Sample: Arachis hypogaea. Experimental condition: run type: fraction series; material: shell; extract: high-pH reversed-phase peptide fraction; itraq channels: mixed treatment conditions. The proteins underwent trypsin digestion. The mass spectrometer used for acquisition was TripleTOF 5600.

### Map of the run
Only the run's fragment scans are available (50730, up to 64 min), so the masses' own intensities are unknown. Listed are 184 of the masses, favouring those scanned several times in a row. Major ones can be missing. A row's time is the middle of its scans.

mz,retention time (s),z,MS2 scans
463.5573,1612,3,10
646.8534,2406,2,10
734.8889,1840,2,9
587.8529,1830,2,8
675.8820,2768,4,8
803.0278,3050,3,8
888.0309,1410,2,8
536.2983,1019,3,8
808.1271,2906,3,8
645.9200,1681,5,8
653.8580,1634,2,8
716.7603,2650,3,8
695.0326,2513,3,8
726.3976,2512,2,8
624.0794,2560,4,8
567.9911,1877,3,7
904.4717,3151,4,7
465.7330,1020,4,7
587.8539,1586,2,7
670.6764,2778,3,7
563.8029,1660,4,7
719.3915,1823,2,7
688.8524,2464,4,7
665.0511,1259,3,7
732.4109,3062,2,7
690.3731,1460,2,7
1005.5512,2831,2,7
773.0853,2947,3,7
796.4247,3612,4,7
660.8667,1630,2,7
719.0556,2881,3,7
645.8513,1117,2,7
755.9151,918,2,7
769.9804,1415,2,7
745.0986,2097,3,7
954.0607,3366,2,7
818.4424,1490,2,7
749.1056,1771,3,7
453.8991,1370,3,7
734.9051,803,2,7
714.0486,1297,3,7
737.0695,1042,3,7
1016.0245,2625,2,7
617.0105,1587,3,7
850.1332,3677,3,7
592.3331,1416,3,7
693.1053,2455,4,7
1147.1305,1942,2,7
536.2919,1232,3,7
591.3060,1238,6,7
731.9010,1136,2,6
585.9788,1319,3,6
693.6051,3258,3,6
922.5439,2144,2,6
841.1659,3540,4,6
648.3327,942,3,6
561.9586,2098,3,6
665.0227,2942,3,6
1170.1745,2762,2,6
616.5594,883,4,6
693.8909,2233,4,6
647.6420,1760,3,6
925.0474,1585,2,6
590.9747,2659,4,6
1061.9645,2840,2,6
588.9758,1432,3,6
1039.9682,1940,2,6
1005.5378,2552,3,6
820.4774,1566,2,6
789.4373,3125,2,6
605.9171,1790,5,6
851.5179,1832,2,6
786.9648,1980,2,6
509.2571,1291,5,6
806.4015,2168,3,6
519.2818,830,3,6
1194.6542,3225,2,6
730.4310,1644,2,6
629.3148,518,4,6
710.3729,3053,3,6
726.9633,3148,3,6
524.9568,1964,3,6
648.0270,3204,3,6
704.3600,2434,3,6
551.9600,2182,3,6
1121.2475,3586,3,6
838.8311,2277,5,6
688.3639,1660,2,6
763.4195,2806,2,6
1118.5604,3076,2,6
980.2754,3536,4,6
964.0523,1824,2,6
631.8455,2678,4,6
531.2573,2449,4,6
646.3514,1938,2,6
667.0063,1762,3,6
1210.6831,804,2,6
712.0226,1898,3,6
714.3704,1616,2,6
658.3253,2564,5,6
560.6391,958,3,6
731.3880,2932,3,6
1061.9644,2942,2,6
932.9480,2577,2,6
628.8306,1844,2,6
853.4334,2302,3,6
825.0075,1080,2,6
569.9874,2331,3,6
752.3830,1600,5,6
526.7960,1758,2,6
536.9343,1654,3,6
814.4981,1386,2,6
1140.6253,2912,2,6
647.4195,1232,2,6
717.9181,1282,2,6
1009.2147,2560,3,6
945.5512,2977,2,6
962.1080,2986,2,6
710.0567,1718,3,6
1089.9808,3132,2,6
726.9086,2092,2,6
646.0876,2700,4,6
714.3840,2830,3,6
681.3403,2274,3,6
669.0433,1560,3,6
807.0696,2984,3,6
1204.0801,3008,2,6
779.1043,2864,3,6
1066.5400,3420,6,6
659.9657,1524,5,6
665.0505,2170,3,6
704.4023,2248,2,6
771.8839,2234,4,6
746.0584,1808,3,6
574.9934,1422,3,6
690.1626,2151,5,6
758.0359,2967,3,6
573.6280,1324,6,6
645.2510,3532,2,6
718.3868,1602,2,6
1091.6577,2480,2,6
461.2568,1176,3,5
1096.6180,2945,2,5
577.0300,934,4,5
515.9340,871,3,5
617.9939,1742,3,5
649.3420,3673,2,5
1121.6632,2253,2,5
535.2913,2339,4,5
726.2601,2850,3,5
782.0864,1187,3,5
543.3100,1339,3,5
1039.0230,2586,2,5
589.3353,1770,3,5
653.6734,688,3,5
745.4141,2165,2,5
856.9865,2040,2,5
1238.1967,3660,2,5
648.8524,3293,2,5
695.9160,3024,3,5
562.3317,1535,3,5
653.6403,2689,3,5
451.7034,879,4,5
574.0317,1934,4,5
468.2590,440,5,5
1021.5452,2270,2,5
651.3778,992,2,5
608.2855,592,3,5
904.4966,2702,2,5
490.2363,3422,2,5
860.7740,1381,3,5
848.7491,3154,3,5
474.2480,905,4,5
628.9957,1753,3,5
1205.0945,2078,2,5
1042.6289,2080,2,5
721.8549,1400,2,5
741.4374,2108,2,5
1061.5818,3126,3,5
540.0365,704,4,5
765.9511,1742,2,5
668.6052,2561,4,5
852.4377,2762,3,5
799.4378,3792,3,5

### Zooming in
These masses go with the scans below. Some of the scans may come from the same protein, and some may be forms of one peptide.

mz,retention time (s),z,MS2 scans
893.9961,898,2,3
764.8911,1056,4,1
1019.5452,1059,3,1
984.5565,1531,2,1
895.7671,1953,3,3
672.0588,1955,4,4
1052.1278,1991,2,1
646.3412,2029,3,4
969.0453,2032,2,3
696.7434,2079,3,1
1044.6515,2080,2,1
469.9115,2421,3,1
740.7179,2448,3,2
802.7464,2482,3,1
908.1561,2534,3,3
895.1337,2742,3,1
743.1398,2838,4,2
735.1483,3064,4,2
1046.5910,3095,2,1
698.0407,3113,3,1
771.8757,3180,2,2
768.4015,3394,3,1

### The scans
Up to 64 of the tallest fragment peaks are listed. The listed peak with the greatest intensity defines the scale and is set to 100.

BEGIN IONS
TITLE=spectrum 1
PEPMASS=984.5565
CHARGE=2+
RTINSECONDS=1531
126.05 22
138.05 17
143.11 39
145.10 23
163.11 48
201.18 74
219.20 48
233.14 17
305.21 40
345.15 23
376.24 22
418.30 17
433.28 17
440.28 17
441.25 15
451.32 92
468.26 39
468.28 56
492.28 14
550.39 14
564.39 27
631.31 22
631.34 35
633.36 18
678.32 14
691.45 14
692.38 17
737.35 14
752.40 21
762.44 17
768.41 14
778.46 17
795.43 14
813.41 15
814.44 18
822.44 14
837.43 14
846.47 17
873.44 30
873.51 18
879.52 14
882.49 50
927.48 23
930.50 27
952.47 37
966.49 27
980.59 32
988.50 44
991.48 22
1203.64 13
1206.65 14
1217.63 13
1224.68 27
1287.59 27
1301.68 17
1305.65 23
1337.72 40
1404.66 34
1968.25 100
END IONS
Assigned peaks: 451.32 -> y1 | 564.39 -> y2 | 440.28 -> y5++ | 980.59 -> y6 | 1224.68 -> y8 | 1337.72 -> y9 | 468.28 -> b1 | 631.34 -> b2 | 988.50 -> b5 | 1404.66 -> b9 | 1206.65 -> y8-H2O | 1287.59 -> b8-H2O | 305.21 -> tag ion
First choice: (itraq8)-YYLEDTSEVIK(itraq8)
Probability correct: 99%
Other contenders: none close

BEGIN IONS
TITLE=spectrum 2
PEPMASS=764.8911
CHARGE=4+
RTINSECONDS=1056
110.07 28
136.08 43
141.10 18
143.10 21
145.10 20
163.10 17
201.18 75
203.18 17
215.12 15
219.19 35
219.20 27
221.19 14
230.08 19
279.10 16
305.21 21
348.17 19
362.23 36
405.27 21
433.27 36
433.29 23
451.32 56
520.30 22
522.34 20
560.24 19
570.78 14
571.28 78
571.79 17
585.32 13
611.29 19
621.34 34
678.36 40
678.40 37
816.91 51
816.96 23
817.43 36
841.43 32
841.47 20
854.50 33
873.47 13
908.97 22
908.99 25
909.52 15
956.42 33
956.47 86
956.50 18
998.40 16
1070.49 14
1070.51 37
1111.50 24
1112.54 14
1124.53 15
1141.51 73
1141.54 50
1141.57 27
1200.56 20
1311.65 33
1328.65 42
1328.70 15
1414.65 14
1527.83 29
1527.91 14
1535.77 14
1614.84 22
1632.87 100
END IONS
Assigned peaks: 451.32 -> y1 | 1535.77 -> y12 | 1632.87 -> y13 | 816.91 -> y13++ | 873.47 -> y14++ | 908.99 -> y15++ | 362.23 -> b1 | 433.27 -> b2 | 520.30 -> b3 | 621.34 -> b4 | 678.36 -> b5 | 841.43 -> b6 | 956.47 -> b7 | 1070.51 -> b8 | 1141.54 -> b9 | 1311.65 -> b11 | 1614.84 -> y13-H2O | 1124.53 -> b9-NH3 | 405.27 -> a2 | 279.10 -> int(YD) | 136.08 -> imm. Y | 305.21 -> tag ion
First choice: (itraq8)-GASTGYDNAVALPAGGRGDEEELAK(itraq8)
Probability correct: 99%
Other contenders: none close

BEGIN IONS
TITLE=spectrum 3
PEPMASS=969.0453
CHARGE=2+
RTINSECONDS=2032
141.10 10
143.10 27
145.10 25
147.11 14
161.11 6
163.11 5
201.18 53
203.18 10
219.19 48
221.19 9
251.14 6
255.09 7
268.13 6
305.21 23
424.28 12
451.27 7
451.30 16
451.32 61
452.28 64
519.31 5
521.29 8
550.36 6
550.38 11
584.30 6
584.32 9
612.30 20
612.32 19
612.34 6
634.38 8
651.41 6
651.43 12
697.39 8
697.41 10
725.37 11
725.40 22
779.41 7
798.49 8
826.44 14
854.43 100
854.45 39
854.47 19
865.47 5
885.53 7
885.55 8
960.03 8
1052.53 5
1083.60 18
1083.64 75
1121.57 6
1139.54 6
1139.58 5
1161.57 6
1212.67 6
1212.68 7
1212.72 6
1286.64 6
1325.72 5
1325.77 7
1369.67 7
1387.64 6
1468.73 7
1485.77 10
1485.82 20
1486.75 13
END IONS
Assigned peaks: 451.32 -> y1 | 550.38 -> y2 | 651.43 -> y3 | 798.49 -> y4 | 885.53 -> y5 | 1083.64 -> y7 | 1212.68 -> y8 | 1325.77 -> y9 | 1485.82 -> y10 | 452.28 -> b1 | 612.32 -> b2 | 725.40 -> b3 | 854.43 -> b4 | 1052.53 -> b6 | 1139.58 -> b7 | 1286.64 -> b8 | 1486.75 -> b10 | 1121.57 -> b7-H2O | 1369.67 -> b9-H2O | 1468.73 -> b10-H2O | 424.28 -> a1 | 584.32 -> a2 | 697.41 -> a3 | 826.44 -> a4 | 960.03 -> precursor-H2O++ | 305.21 -> tag ion
First choice: (itraq8)-FC(cam)LEPTSFTVK(itraq8)
Probability correct: 99%
Other contenders: none close

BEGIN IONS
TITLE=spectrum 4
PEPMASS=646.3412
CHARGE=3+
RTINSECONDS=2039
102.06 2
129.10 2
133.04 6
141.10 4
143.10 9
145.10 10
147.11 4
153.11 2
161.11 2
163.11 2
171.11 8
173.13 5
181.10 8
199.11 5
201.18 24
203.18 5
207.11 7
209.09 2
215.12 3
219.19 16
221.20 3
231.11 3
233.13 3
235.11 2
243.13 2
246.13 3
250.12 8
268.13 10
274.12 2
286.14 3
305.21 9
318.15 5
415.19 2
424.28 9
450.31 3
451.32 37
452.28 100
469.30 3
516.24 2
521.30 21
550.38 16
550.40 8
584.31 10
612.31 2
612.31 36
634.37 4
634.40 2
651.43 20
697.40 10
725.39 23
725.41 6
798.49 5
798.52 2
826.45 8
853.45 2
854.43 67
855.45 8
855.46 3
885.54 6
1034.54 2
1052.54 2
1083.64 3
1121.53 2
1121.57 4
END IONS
Same neutral mass as scan 3, at another charge and at about the same time. Recurring here: that scan's b4, b6, y1, y2, y3, y4, y5 and y7.
Assigned peaks: 451.32 -> y1 | 550.38 -> y2 | 651.43 -> y3 | 798.49 -> y4 | 885.54 -> y5 | 1083.64 -> y7 | 452.28 -> b1 | 612.31 -> b2 | 725.39 -> b3 | 854.43 -> b4 | 1052.54 -> b6 | 634.40 -> y3-NH3 | 1034.54 -> b6-H2O | 1121.57 -> b7-H2O | 424.28 -> a1 | 584.31 -> a2 | 697.40 -> a3 | 826.45 -> a4 | 171.11 -> int(PT-CO) | 181.10 -> int(PT-H2O) | 199.11 -> int(PT) | 207.11 -> int(SF-CO) | 235.11 -> int(SF) | 243.13 -> int(LE) | 246.13 -> int(C(cam)L-CO) | 268.13 -> int(PTS-H2O) | 274.12 -> int(C(cam)L) | 286.14 -> int(PTS) | 102.06 -> imm. E | 133.04 -> imm. C(cam) | 305.21 -> tag ion
First choice: (itraq8)-FC(cam)LEPTSFTVK(itraq8)
Probability correct: 99%
Other contenders: none close

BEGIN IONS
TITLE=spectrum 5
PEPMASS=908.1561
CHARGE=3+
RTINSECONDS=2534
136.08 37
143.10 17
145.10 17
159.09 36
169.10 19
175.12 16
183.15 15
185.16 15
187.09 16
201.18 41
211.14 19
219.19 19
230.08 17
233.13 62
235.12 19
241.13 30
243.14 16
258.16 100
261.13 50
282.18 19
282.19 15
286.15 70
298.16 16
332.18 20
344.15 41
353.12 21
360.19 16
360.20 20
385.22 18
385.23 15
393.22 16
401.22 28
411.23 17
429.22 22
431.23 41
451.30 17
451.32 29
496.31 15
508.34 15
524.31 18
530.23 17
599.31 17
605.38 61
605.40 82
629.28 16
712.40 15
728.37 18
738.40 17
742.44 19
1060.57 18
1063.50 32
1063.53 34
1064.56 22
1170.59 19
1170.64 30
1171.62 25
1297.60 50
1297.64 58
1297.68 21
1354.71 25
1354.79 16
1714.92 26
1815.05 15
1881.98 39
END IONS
Assigned peaks: 451.32 -> y1 | 508.34 -> y2 | 605.40 -> y3 | 742.44 -> y4 | 1170.64 -> y9 | 1881.98 -> y16 | 286.15 -> b2 | 385.22 -> b3 | 728.37 -> b6 | 258.16 -> a2 | 344.15 -> int(IDD) | 431.23 -> int(APYV) | 136.08 -> imm. Y | 159.09 -> imm. W
First choice: WVVIDDLPAPYVAIGGAENHPGK(itraq8)
Probability correct: 90%
Other contenders: none close

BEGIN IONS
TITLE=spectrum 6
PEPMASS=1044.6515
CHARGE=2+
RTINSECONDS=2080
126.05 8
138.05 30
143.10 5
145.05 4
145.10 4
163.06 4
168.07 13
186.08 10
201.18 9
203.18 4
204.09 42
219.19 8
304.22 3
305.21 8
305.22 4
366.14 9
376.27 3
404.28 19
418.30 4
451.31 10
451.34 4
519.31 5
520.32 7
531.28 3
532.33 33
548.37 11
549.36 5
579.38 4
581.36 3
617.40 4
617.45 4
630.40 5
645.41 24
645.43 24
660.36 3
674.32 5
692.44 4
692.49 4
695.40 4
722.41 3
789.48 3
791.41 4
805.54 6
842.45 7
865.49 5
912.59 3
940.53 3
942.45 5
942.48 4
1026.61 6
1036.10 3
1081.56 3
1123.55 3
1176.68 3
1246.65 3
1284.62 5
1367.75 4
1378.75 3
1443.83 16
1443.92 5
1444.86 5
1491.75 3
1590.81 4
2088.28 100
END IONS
Assigned peaks: 579.38 -> y2 | 805.54 -> y4 | 1176.68 -> y7 | 1443.83 -> y10 | 722.41 -> y10++ | 404.28 -> b1 | 532.33 -> b2 | 645.43 -> b3 | 912.59 -> b6 | 1026.61 -> b7 | 1036.10 -> precursor-NH3++
First choice: (itraq8)-VQLPGLNQELLQK(itraq8)
Probability correct: 99%
Other contenders: none close

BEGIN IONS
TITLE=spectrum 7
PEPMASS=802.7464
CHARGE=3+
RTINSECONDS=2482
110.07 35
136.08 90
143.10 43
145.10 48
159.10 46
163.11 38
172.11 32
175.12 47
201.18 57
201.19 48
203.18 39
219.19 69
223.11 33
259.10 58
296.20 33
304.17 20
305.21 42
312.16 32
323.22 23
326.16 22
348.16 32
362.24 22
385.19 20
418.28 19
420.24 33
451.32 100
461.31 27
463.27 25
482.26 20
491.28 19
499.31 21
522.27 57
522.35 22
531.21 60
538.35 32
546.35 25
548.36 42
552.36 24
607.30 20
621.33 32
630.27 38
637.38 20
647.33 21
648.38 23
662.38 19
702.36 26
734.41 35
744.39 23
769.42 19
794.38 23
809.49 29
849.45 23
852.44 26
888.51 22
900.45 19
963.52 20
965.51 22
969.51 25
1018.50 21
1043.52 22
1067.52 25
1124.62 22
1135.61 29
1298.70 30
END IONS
Assigned peaks: none made
First choice: no confident match

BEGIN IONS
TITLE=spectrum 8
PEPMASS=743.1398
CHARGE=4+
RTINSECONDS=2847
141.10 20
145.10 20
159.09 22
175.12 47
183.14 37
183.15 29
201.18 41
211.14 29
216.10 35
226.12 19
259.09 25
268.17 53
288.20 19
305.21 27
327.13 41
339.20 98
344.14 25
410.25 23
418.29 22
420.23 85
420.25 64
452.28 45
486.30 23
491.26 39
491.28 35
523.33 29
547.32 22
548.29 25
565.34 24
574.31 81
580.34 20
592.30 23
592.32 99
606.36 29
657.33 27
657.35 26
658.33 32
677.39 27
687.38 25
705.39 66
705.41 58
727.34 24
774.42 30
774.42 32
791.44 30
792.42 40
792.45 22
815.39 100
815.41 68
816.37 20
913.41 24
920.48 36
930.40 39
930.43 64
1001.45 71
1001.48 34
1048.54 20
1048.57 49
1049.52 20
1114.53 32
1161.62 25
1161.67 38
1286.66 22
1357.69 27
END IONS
Assigned peaks: 175.12 -> y1 | 657.33 -> y5 | 815.41 -> y7 | 930.43 -> y8 | 1001.45 -> y9 | 1114.53 -> y10 | 1357.69 -> y13 | 491.28 -> b2 | 592.32 -> b3 | 705.41 -> b4 | 792.45 -> b5 | 1048.57 -> b7 | 1161.62 -> b8 | 727.34 -> y6-NH3 | 913.41 -> y8-NH3 | 574.31 -> b3-H2O | 774.42 -> b5-H2O | 339.20 -> int(QIP) | 523.33 -> int(PIGALA)
First choice: (itraq8)-DATISQQIPIGALATALAN(deam)ASPEQQR
Probability correct: 98%
Other contenders: none close

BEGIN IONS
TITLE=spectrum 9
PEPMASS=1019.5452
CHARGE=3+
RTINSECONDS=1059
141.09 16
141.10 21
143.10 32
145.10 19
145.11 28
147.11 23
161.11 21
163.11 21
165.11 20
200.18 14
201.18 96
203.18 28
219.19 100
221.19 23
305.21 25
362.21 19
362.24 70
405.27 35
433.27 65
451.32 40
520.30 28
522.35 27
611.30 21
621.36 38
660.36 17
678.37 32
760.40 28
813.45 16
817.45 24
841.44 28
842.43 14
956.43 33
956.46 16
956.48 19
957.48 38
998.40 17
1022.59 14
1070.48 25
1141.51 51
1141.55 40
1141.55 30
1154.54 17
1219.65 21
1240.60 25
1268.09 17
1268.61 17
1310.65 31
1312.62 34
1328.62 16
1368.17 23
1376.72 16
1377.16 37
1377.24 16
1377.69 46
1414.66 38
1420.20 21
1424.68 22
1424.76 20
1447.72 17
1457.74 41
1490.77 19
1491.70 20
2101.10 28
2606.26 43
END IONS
The same neutral mass as scan 2, in a different charge state and at about the same time. Recurring here: that scan's b1, b2, b3, b5, b6, b7, b9 and y1.
Assigned peaks: 451.32 -> y1 | 522.35 -> y2 | 1022.59 -> y6 | 2101.10 -> y18 | 362.24 -> b1 | 433.27 -> b2 | 520.30 -> b3 | 621.36 -> b4 | 678.37 -> b5 | 841.44 -> b6 | 956.46 -> b7 | 1141.55 -> b9 | 1240.60 -> b10 | 2606.26 -> b24 | 1447.72 -> y11-NH3 | 660.36 -> b5-H2O | 405.27 -> a2
First choice: (itraq8)-GASTGYDNAVALPAGGRGDEEELAK(itraq8)
Probability correct: 99%
Other contenders: none close

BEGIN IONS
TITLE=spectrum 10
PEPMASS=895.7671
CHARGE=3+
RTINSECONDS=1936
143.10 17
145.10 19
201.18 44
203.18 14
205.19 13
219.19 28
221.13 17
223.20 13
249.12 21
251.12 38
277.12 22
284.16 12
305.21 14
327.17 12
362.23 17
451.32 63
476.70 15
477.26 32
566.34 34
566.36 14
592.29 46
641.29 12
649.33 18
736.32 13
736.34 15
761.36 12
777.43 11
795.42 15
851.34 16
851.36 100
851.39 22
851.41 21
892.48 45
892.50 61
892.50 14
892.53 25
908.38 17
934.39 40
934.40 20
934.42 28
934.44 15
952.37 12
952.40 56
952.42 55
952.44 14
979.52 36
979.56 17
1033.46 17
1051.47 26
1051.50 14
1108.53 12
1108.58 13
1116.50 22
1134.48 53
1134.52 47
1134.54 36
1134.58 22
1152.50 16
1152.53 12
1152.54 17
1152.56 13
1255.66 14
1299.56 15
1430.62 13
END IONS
Assigned peaks: 451.32 -> y1 | 566.34 -> y2 | 892.50 -> y5 | 979.56 -> y6 | 1108.58 -> y7 | 1255.66 -> y8 | 362.23 -> b1 | 477.26 -> b2 | 592.29 -> b3 | 736.34 -> b5 | 851.36 -> b6 | 952.42 -> b7 | 1051.47 -> b8 | 1152.53 -> b9 | 1430.62 -> b11 | 777.43 -> y4-H2O | 934.40 -> b7-H2O | 1033.46 -> b8-H2O | 1134.52 -> b9-H2O | 327.17 -> int(PTQ)
First choice: (itraq8)-GDDGSDTVTFMFESPTQDK(itraq8)
Probability correct: 99%
Other contenders: none close

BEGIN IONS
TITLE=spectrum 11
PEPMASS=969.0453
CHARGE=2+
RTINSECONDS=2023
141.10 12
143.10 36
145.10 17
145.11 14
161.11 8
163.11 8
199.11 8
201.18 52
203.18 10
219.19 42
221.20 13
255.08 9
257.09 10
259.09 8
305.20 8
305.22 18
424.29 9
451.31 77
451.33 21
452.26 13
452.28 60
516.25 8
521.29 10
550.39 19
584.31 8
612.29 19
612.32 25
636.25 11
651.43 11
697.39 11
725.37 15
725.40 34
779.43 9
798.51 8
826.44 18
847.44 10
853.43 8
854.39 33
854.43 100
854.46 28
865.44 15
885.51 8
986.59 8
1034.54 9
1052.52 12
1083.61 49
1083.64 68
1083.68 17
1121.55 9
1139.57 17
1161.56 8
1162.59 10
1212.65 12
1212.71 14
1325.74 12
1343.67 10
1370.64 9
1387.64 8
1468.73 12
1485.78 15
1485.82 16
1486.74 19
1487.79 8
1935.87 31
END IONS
Same precursor as scan 3 and at about the same time. Shared peaks include scan 3's b6, b7, b10, y1, y2, y3, y5 and y7.
Assigned peaks: 451.31 -> y1 | 550.39 -> y2 | 651.43 -> y3 | 798.51 -> y4 | 885.51 -> y5 | 986.59 -> y6 | 1083.64 -> y7 | 1212.65 -> y8 | 1325.74 -> y9 | 1485.78 -> y10 | 452.28 -> b1 | 612.32 -> b2 | 725.40 -> b3 | 854.43 -> b4 | 1052.52 -> b6 | 1139.57 -> b7 | 1486.74 -> b10 | 1034.54 -> b6-H2O | 1121.55 -> b7-H2O | 1468.73 -> b10-H2O | 424.29 -> a1 | 584.31 -> a2 | 697.39 -> a3 | 826.44 -> a4 | 199.11 -> int(PT)
First choice: (itraq8)-FC(cam)LEPTSFTVK(itraq8)
Probability correct: 99%
Other contenders: none close

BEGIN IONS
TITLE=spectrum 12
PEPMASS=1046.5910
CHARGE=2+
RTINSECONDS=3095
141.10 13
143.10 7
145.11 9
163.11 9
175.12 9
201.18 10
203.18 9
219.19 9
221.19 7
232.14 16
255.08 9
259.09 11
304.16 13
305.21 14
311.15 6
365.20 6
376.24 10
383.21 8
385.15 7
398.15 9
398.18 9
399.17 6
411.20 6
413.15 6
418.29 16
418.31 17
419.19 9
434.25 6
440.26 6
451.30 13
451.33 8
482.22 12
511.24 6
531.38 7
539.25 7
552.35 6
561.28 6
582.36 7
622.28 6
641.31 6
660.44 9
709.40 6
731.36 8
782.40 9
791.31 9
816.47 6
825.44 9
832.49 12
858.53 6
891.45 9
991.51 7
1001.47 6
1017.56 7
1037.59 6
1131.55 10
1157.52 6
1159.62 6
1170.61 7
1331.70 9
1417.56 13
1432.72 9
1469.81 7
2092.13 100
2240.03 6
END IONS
Assigned peaks: 175.12 -> y1 | 232.14 -> y2 | 731.36 -> y7 | 991.51 -> y9 | 1159.62 -> y11 | 1331.70 -> y13 | 1432.72 -> y14 | 418.29 -> b1 | 531.38 -> b2 | 660.44 -> b3 | 832.49 -> b5 | 1037.59 -> precursor-H2O++ | 305.21 -> tag ion
First choice: (itraq8)-LIETATAPIFAVDVDGR
Probability correct: 90%
Other contenders: none close

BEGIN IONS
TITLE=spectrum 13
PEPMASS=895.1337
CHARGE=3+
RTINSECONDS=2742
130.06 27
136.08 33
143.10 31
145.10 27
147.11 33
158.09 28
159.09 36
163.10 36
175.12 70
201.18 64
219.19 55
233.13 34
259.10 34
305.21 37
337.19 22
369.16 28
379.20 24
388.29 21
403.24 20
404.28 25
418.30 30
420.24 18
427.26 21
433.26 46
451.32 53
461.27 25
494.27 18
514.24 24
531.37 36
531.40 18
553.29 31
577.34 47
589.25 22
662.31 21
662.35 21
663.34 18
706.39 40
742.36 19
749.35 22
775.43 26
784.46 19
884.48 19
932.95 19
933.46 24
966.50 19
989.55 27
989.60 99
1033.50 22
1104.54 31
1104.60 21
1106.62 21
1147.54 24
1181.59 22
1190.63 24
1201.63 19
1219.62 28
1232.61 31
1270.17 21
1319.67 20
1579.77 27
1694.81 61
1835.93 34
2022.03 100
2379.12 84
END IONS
Assigned peaks: 175.12 -> y1 | 379.20 -> y3 | 577.34 -> y5 | 706.39 -> y6 | 1104.60 -> y10 | 1219.62 -> y11 | 1835.93 -> y16 | 2022.03 -> y17 | 433.26 -> b1 | 662.35 -> b3 | 553.29 -> b6++ | 1579.77 -> b10 | 1694.81 -> b11 | 932.95 -> b13++ | 1181.59 -> b18++ | 158.09 -> y1-NH3 | 1201.63 -> y11-H2O | 136.08 -> imm. Y | 159.09 -> imm. W | 305.21 -> tag ion | 933.46 -> b13++ isotope
First choice: (itraq8)-QNDWTRPYVDDGLIEVVGFR
Probability correct: 99%
Other contenders: none close

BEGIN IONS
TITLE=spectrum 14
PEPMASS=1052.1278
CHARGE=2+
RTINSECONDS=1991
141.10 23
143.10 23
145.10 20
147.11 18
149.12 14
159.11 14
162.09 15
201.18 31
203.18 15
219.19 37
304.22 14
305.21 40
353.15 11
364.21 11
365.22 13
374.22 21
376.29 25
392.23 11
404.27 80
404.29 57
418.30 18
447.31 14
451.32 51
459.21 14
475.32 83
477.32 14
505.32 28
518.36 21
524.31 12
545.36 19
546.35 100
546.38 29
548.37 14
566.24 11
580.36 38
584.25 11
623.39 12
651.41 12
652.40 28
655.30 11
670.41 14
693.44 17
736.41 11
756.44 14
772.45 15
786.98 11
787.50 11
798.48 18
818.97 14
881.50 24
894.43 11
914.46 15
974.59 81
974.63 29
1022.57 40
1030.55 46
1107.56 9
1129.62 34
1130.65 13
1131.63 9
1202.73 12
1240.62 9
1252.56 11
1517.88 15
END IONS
Assigned peaks: 451.32 -> y1 | 580.36 -> y2 | 693.44 -> y3 | 974.63 -> y6 | 1202.73 -> y8 | 404.27 -> b1 | 475.32 -> b2 | 546.35 -> b3 | 772.45 -> b5 | 1030.55 -> b7 | 1129.62 -> b8 | 376.29 -> a1 | 518.36 -> a3 | 524.31 -> int(PALLE) | 584.25 -> int(PEEEV)
First choice: (itraq8)-VAAPEEEVPALLEK(itraq8)
Probability correct: 99%
Other contenders: none close

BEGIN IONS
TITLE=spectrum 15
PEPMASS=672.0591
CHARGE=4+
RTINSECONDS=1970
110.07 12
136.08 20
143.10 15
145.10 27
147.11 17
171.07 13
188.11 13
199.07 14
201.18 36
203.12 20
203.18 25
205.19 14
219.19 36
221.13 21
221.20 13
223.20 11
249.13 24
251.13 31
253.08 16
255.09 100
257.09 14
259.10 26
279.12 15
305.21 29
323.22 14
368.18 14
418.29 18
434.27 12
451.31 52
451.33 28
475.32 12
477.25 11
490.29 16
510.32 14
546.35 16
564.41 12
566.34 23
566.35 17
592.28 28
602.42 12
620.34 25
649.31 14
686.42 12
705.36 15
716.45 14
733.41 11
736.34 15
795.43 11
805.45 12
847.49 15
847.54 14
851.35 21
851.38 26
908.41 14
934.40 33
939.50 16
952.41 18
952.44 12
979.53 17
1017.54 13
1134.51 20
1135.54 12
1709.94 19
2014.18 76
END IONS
Same neutral mass as scan 10, at another charge. Recurring here: that scan's b2, b3, b5, b7 and y1.
Assigned peaks: 451.31 -> y1 | 566.35 -> y2 | 979.53 -> y6 | 477.25 -> b2 | 592.28 -> b3 | 649.31 -> b4 | 736.34 -> b5 | 851.38 -> b6 | 952.41 -> b7 | 934.40 -> b7-H2O | 1134.51 -> b9-H2O | 305.21 -> tag ion
First choice: (itraq8)-GDDGSDTVTFMFESPTQDK(itraq8)
Probability correct: 99%
Other contenders: none close

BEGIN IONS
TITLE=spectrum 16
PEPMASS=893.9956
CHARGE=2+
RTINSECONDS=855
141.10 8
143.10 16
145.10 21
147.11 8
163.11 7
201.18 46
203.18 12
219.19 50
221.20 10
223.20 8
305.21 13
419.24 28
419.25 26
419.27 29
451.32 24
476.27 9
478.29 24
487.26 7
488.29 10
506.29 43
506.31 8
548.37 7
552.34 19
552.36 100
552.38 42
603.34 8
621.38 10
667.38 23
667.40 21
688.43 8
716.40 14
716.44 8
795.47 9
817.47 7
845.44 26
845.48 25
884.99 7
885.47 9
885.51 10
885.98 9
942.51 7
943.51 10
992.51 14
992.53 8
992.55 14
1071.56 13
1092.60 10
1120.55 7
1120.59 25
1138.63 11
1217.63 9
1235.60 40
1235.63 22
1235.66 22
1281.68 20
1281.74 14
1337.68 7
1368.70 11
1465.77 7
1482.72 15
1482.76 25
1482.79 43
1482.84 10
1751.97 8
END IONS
Assigned peaks: 451.32 -> y1 | 552.36 -> y2 | 667.40 -> y3 | 942.51 -> y5 | 1071.56 -> y6 | 1281.68 -> y8 | 419.25 -> b1 | 506.29 -> b2 | 603.34 -> b3 | 716.44 -> b4 | 845.48 -> b5 | 992.53 -> b6 | 1120.59 -> b7 | 1235.63 -> b8 | 488.29 -> b2-H2O | 1217.63 -> b8-H2O | 478.29 -> a2 | 688.43 -> a4 | 817.47 -> a5 | 1092.60 -> a7 | 884.99 -> precursor-H2O++ | 885.47 -> precursor-NH3++
First choice: (itraq8)-NSPLEFQN(deam)TK(itraq8)
Probability correct: 99%
Other contenders: none close

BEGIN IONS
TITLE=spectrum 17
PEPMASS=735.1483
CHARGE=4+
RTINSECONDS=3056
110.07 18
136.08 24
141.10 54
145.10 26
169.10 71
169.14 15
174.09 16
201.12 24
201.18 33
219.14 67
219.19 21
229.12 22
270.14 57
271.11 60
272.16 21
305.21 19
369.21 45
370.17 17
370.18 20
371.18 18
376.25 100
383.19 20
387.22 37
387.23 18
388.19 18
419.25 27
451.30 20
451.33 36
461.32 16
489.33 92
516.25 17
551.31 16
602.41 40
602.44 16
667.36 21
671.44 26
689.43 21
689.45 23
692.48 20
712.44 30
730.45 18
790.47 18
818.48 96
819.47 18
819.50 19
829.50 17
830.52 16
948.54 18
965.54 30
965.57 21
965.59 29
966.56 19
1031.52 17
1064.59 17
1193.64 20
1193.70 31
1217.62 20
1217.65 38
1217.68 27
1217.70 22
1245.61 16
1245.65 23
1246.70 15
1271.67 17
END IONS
Assigned peaks: 219.14 -> y2 | 387.22 -> y4 | 965.54 -> y10 | 1064.59 -> y11 | 376.25 -> b1 | 489.33 -> b2 | 602.41 -> b3 | 689.45 -> b4 | 818.48 -> b5 | 965.57 -> b6 | 201.12 -> y2-H2O | 272.16 -> y3-H2O | 369.21 -> y4-H2O | 671.44 -> b4-H2O | 1217.65 -> b20-H2O++ | 270.14 -> int(PAT) | 383.19 -> int(PPST) | 305.21 -> tag ion
First choice: (itraq8)-ALLSEFVEIPAENRVPPSTPVPATV
Probability correct: 90%
Other contenders: none close

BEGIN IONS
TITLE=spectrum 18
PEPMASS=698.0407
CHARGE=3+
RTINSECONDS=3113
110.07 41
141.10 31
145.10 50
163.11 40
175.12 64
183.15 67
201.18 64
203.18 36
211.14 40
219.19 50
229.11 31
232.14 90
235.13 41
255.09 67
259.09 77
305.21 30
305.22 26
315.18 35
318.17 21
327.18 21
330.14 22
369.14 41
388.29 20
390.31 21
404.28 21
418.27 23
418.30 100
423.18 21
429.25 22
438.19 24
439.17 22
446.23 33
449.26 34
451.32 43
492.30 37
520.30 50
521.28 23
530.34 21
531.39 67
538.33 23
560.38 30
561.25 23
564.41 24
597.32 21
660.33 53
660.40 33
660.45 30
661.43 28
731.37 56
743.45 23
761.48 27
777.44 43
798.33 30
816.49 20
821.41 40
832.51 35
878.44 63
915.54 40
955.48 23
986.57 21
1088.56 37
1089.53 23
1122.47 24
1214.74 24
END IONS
The same neutral mass as scan 12, in a different charge state and at about the same time. The peaks in common include that scan's b2, b5, y1, y2 and y7.
Assigned peaks: 175.12 -> y1 | 232.14 -> y2 | 446.23 -> y4 | 561.25 -> y5 | 660.33 -> y6 | 731.37 -> y7 | 878.44 -> y8 | 1088.56 -> y10 | 418.30 -> b1 | 531.39 -> b2 | 761.48 -> b4 | 832.51 -> b5 | 1214.74 -> b9 | 330.14 -> y3-NH3 | 743.45 -> b4-H2O | 915.54 -> b6-H2O | 986.57 -> b7-H2O | 390.31 -> a1 | 429.25 -> int(APIF)
First choice: (itraq8)-LIETATAPIFAVDVDGR
Probability correct: 99%
Other contenders: none close

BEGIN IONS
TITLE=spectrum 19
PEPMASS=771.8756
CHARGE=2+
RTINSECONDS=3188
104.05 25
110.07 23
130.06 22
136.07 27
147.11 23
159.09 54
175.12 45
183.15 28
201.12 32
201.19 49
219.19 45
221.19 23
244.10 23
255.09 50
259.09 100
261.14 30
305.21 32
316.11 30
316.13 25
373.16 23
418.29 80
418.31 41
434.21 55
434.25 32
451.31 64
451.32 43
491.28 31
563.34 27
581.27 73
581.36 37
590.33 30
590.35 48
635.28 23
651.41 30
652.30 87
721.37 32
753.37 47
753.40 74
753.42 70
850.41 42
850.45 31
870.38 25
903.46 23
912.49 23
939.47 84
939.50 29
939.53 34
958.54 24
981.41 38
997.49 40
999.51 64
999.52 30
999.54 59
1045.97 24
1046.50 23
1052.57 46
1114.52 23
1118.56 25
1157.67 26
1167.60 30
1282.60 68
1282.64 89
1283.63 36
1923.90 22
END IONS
Assigned peaks: 418.29 -> b1 | 581.36 -> b2 | 753.40 -> b4 | 939.47 -> b5 | 1052.57 -> b6 | 1167.60 -> b7 | 1282.64 -> b8 | 563.34 -> b2-H2O | 136.07 -> imm. Y | 159.09 -> imm. W
First choice: (itraq8)-IYGDWIDDIE
Probability correct: 98%
Other contenders: none close

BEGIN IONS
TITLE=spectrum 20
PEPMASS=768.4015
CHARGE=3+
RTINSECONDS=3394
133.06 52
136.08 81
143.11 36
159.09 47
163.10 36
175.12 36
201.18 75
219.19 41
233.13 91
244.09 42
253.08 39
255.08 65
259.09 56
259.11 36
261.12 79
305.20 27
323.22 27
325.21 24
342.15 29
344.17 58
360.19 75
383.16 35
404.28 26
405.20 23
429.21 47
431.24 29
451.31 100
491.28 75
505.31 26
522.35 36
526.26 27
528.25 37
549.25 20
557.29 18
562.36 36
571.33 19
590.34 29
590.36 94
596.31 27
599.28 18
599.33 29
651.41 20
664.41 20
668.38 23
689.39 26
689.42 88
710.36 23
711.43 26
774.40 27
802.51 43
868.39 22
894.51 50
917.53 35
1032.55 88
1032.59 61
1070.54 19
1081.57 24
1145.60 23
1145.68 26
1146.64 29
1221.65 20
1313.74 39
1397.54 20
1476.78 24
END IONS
Assigned peaks: 133.06 -> y1 | 491.28 -> b1 | 590.36 -> b2 | 689.42 -> b3 | 802.51 -> b4 | 917.53 -> b5 | 1032.55 -> b6 | 1313.74 -> b9 | 244.09 -> y2-H2O | 562.36 -> a2 | 360.19 -> int(PYV) | 429.21 -> int(PAPY) | 136.08 -> imm. Y | 159.09 -> imm. W
First choice: (itraq8)-WVVIDDLPAPYVAIGGAEN
Probability correct: 85%
Other contenders: none of these 15%

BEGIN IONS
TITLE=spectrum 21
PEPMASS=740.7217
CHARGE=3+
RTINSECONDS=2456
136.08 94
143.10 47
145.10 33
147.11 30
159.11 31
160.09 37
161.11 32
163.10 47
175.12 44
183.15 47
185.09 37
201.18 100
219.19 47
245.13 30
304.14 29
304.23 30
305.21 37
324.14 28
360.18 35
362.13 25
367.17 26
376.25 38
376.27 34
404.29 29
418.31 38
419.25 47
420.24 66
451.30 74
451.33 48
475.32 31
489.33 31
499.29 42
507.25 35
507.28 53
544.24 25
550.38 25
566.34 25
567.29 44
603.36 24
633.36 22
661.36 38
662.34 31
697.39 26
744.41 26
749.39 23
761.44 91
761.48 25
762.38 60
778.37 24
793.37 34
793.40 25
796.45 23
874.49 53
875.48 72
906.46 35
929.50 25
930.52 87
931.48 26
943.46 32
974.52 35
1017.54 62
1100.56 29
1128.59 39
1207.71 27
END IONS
Assigned peaks: 175.12 -> y1 | 930.52 -> y8 | 1017.54 -> y9 | 420.24 -> b1 | 507.28 -> b2 | 762.38 -> b5 | 875.48 -> b6 | 1128.59 -> y10-NH3
First choice: (itraq8)-DSPTGIVTQSPSIMDLVR
Probability correct: 90%
Other contenders: none close

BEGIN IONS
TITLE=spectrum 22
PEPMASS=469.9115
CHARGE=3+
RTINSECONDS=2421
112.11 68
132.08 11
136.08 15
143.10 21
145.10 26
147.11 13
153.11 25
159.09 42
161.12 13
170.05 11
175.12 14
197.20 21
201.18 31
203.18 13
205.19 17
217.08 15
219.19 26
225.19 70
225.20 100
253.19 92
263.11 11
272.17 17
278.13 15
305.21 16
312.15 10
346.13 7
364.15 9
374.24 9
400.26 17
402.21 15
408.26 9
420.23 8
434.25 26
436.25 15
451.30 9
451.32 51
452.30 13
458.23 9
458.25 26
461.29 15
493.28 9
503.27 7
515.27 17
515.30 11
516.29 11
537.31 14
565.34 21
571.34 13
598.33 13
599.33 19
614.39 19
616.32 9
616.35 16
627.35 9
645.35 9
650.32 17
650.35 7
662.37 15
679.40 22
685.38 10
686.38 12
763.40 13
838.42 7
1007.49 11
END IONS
Assigned peaks: 175.12 -> y1 | 272.17 -> y2 | 458.25 -> y3 | 571.34 -> y4 | 685.38 -> y5 | 436.25 -> b1 | 537.31 -> b2 | 408.26 -> a1 | 159.09 -> imm. W
First choice: (itraq8)-MTWNLWPR
Probability correct: 90%
Other contenders: none close

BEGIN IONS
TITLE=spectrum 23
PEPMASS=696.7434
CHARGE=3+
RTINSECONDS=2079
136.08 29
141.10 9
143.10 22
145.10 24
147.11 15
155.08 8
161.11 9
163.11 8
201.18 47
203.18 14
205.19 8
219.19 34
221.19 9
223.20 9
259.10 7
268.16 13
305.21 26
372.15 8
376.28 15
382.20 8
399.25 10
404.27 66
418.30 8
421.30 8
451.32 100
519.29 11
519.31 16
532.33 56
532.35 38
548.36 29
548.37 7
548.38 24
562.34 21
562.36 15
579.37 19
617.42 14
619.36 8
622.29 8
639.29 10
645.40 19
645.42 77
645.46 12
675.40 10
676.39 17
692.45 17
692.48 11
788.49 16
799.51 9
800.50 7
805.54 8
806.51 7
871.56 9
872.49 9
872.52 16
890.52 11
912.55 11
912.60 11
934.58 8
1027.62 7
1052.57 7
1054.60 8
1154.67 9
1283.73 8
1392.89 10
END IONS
The same neutral mass as scan 6, in a different charge state and at about the same time. Recurring here: scan 6's b1, b3, b6, y2 and y4.
Assigned peaks: 451.32 -> y1 | 579.37 -> y2 | 692.45 -> y3 | 805.54 -> y4 | 934.58 -> y5 | 645.40 -> y8++ | 404.27 -> b1 | 532.35 -> b2 | 645.42 -> b3 | 912.60 -> b6 | 1154.67 -> b8 | 1283.73 -> b9 | 562.34 -> y2-NH3 | 376.28 -> a1 | 617.42 -> a3 | 268.16 -> int(LPG) | 305.21 -> tag ion
First choice: (itraq8)-VQLPGLNQELLQK(itraq8)
Probability correct: 99%
Other contenders: none close

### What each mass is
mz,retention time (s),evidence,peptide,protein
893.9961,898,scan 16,(itraq8)-NSPLEFQN(deam)TK(itraq8),33 kDa subunit of oxygen evolving system of photosystem II (A0A445EWR5)
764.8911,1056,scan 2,(itraq8)-GASTGYDNAVALPAGGRGDEEELAK(itraq8),33 kDa subunit of oxygen evolving system of photosystem II (A0A445EWR5)
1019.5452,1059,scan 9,(itraq8)-GASTGYDNAVALPAGGRGDEEELAK(itraq8),33 kDa subunit of oxygen evolving system of photosystem II (A0A445EWR5)
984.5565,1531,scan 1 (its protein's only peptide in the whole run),(itraq8)-YYLEDTSEVIK(itraq8),"alpha,alpha-trehalose-phosphate synthase (UDP-forming) (A0A445ENQ5) (rests on one peptide)"
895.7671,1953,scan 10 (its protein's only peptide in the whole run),(itraq8)-GDDGSDTVTFMFESPTQDK(itraq8),DNA sliding clamp PCNA (A0A445CLH1) (rests on one peptide)
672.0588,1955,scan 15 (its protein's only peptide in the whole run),(itraq8)-GDDGSDTVTFMFESPTQDK(itraq8),DNA sliding clamp PCNA (A0A445CLH1) (rests on one peptide)
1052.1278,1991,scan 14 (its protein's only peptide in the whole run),(itraq8)-VAAPEEEVPALLEK(itraq8),C2H2-type domain-containing protein (A0A445ERZ1) (rests on one peptide)
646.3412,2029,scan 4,(itraq8)-FC(cam)LEPTSFTVK(itraq8),33 kDa subunit of oxygen evolving system of photosystem II (A0A445EWR5)
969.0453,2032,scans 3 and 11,(itraq8)-FC(cam)LEPTSFTVK(itraq8),33 kDa subunit of oxygen evolving system of photosystem II (A0A445EWR5)
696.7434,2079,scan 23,(itraq8)-VQLPGLNQELLQK(itraq8),AAA+ ATPase domain-containing protein (A0A445DM32)
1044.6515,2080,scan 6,(itraq8)-VQLPGLNQELLQK(itraq8),AAA+ ATPase domain-containing protein (A0A445DM32)
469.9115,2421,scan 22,(itraq8)-MTWNLWPR,Protein transport protein SEC23 (A0A444ZRY2)
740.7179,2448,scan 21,(itraq8)-DSPTGIVTQSPSIMDLVR,phyB
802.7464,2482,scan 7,unlabelled,-
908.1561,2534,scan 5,WVVIDDLPAPYVAIGGAENHPGK(itraq8),Uncharacterized protein (A0A445D4G8)
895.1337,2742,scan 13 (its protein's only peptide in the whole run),(itraq8)-QNDWTRPYVDDGLIEVVGFR,Diacylglycerol kinase (A0A445BX33) (rests on one peptide)
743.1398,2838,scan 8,(itraq8)-DATISQQIPIGALATALAN(deam)ASPEQQR,Polyadenylate-binding protein (A0A444X3D0)
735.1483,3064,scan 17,(itraq8)-ALLSEFVEIPAENRVPPSTPVPATV,AAA+ ATPase domain-containing protein (A0A445DM32)
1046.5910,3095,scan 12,(itraq8)-LIETATAPIFAVDVDGR,phyB
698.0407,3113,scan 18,(itraq8)-LIETATAPIFAVDVDGR,phyB
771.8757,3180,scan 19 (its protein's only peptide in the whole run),(itraq8)-IYGDWIDDIE,C3H1-type domain-containing protein (A0A444WVS8) (rests on one peptide)
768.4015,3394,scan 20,(itraq8)-WVVIDDLPAPYVAIGGAEN,Uncharacterized protein (A0A445D4G8)

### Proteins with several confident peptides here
- Scans 2, 3, 4, 9, 11 and 16: 3 peptides of 33 kDa subunit of oxygen evolving system of photosystem II (Ahy_A01g004653, A0A445EWR5). These scans cover residues 136-146, 153-162 and 248-272 of its 333 residues.
- Scans 5 and 20: 2 peptides of Uncharacterized protein (Ahy_A05g023774, A0A445D4G8). These scans cover residues 115-137 of its 209 residues.
- Scans 6, 17 and 23: 2 peptides of AAA+ ATPase domain-containing protein (Ahy_A03g010386, A0A445DM32). These scans cover residues 148-160 and 676-700 of its 700 residues.
- Scans 12, 18 and 21: 2 peptides of Phytochrome (phyB, A0A109NWZ2). These scans cover residues 451-468 and 648-664 of its 1151 residues.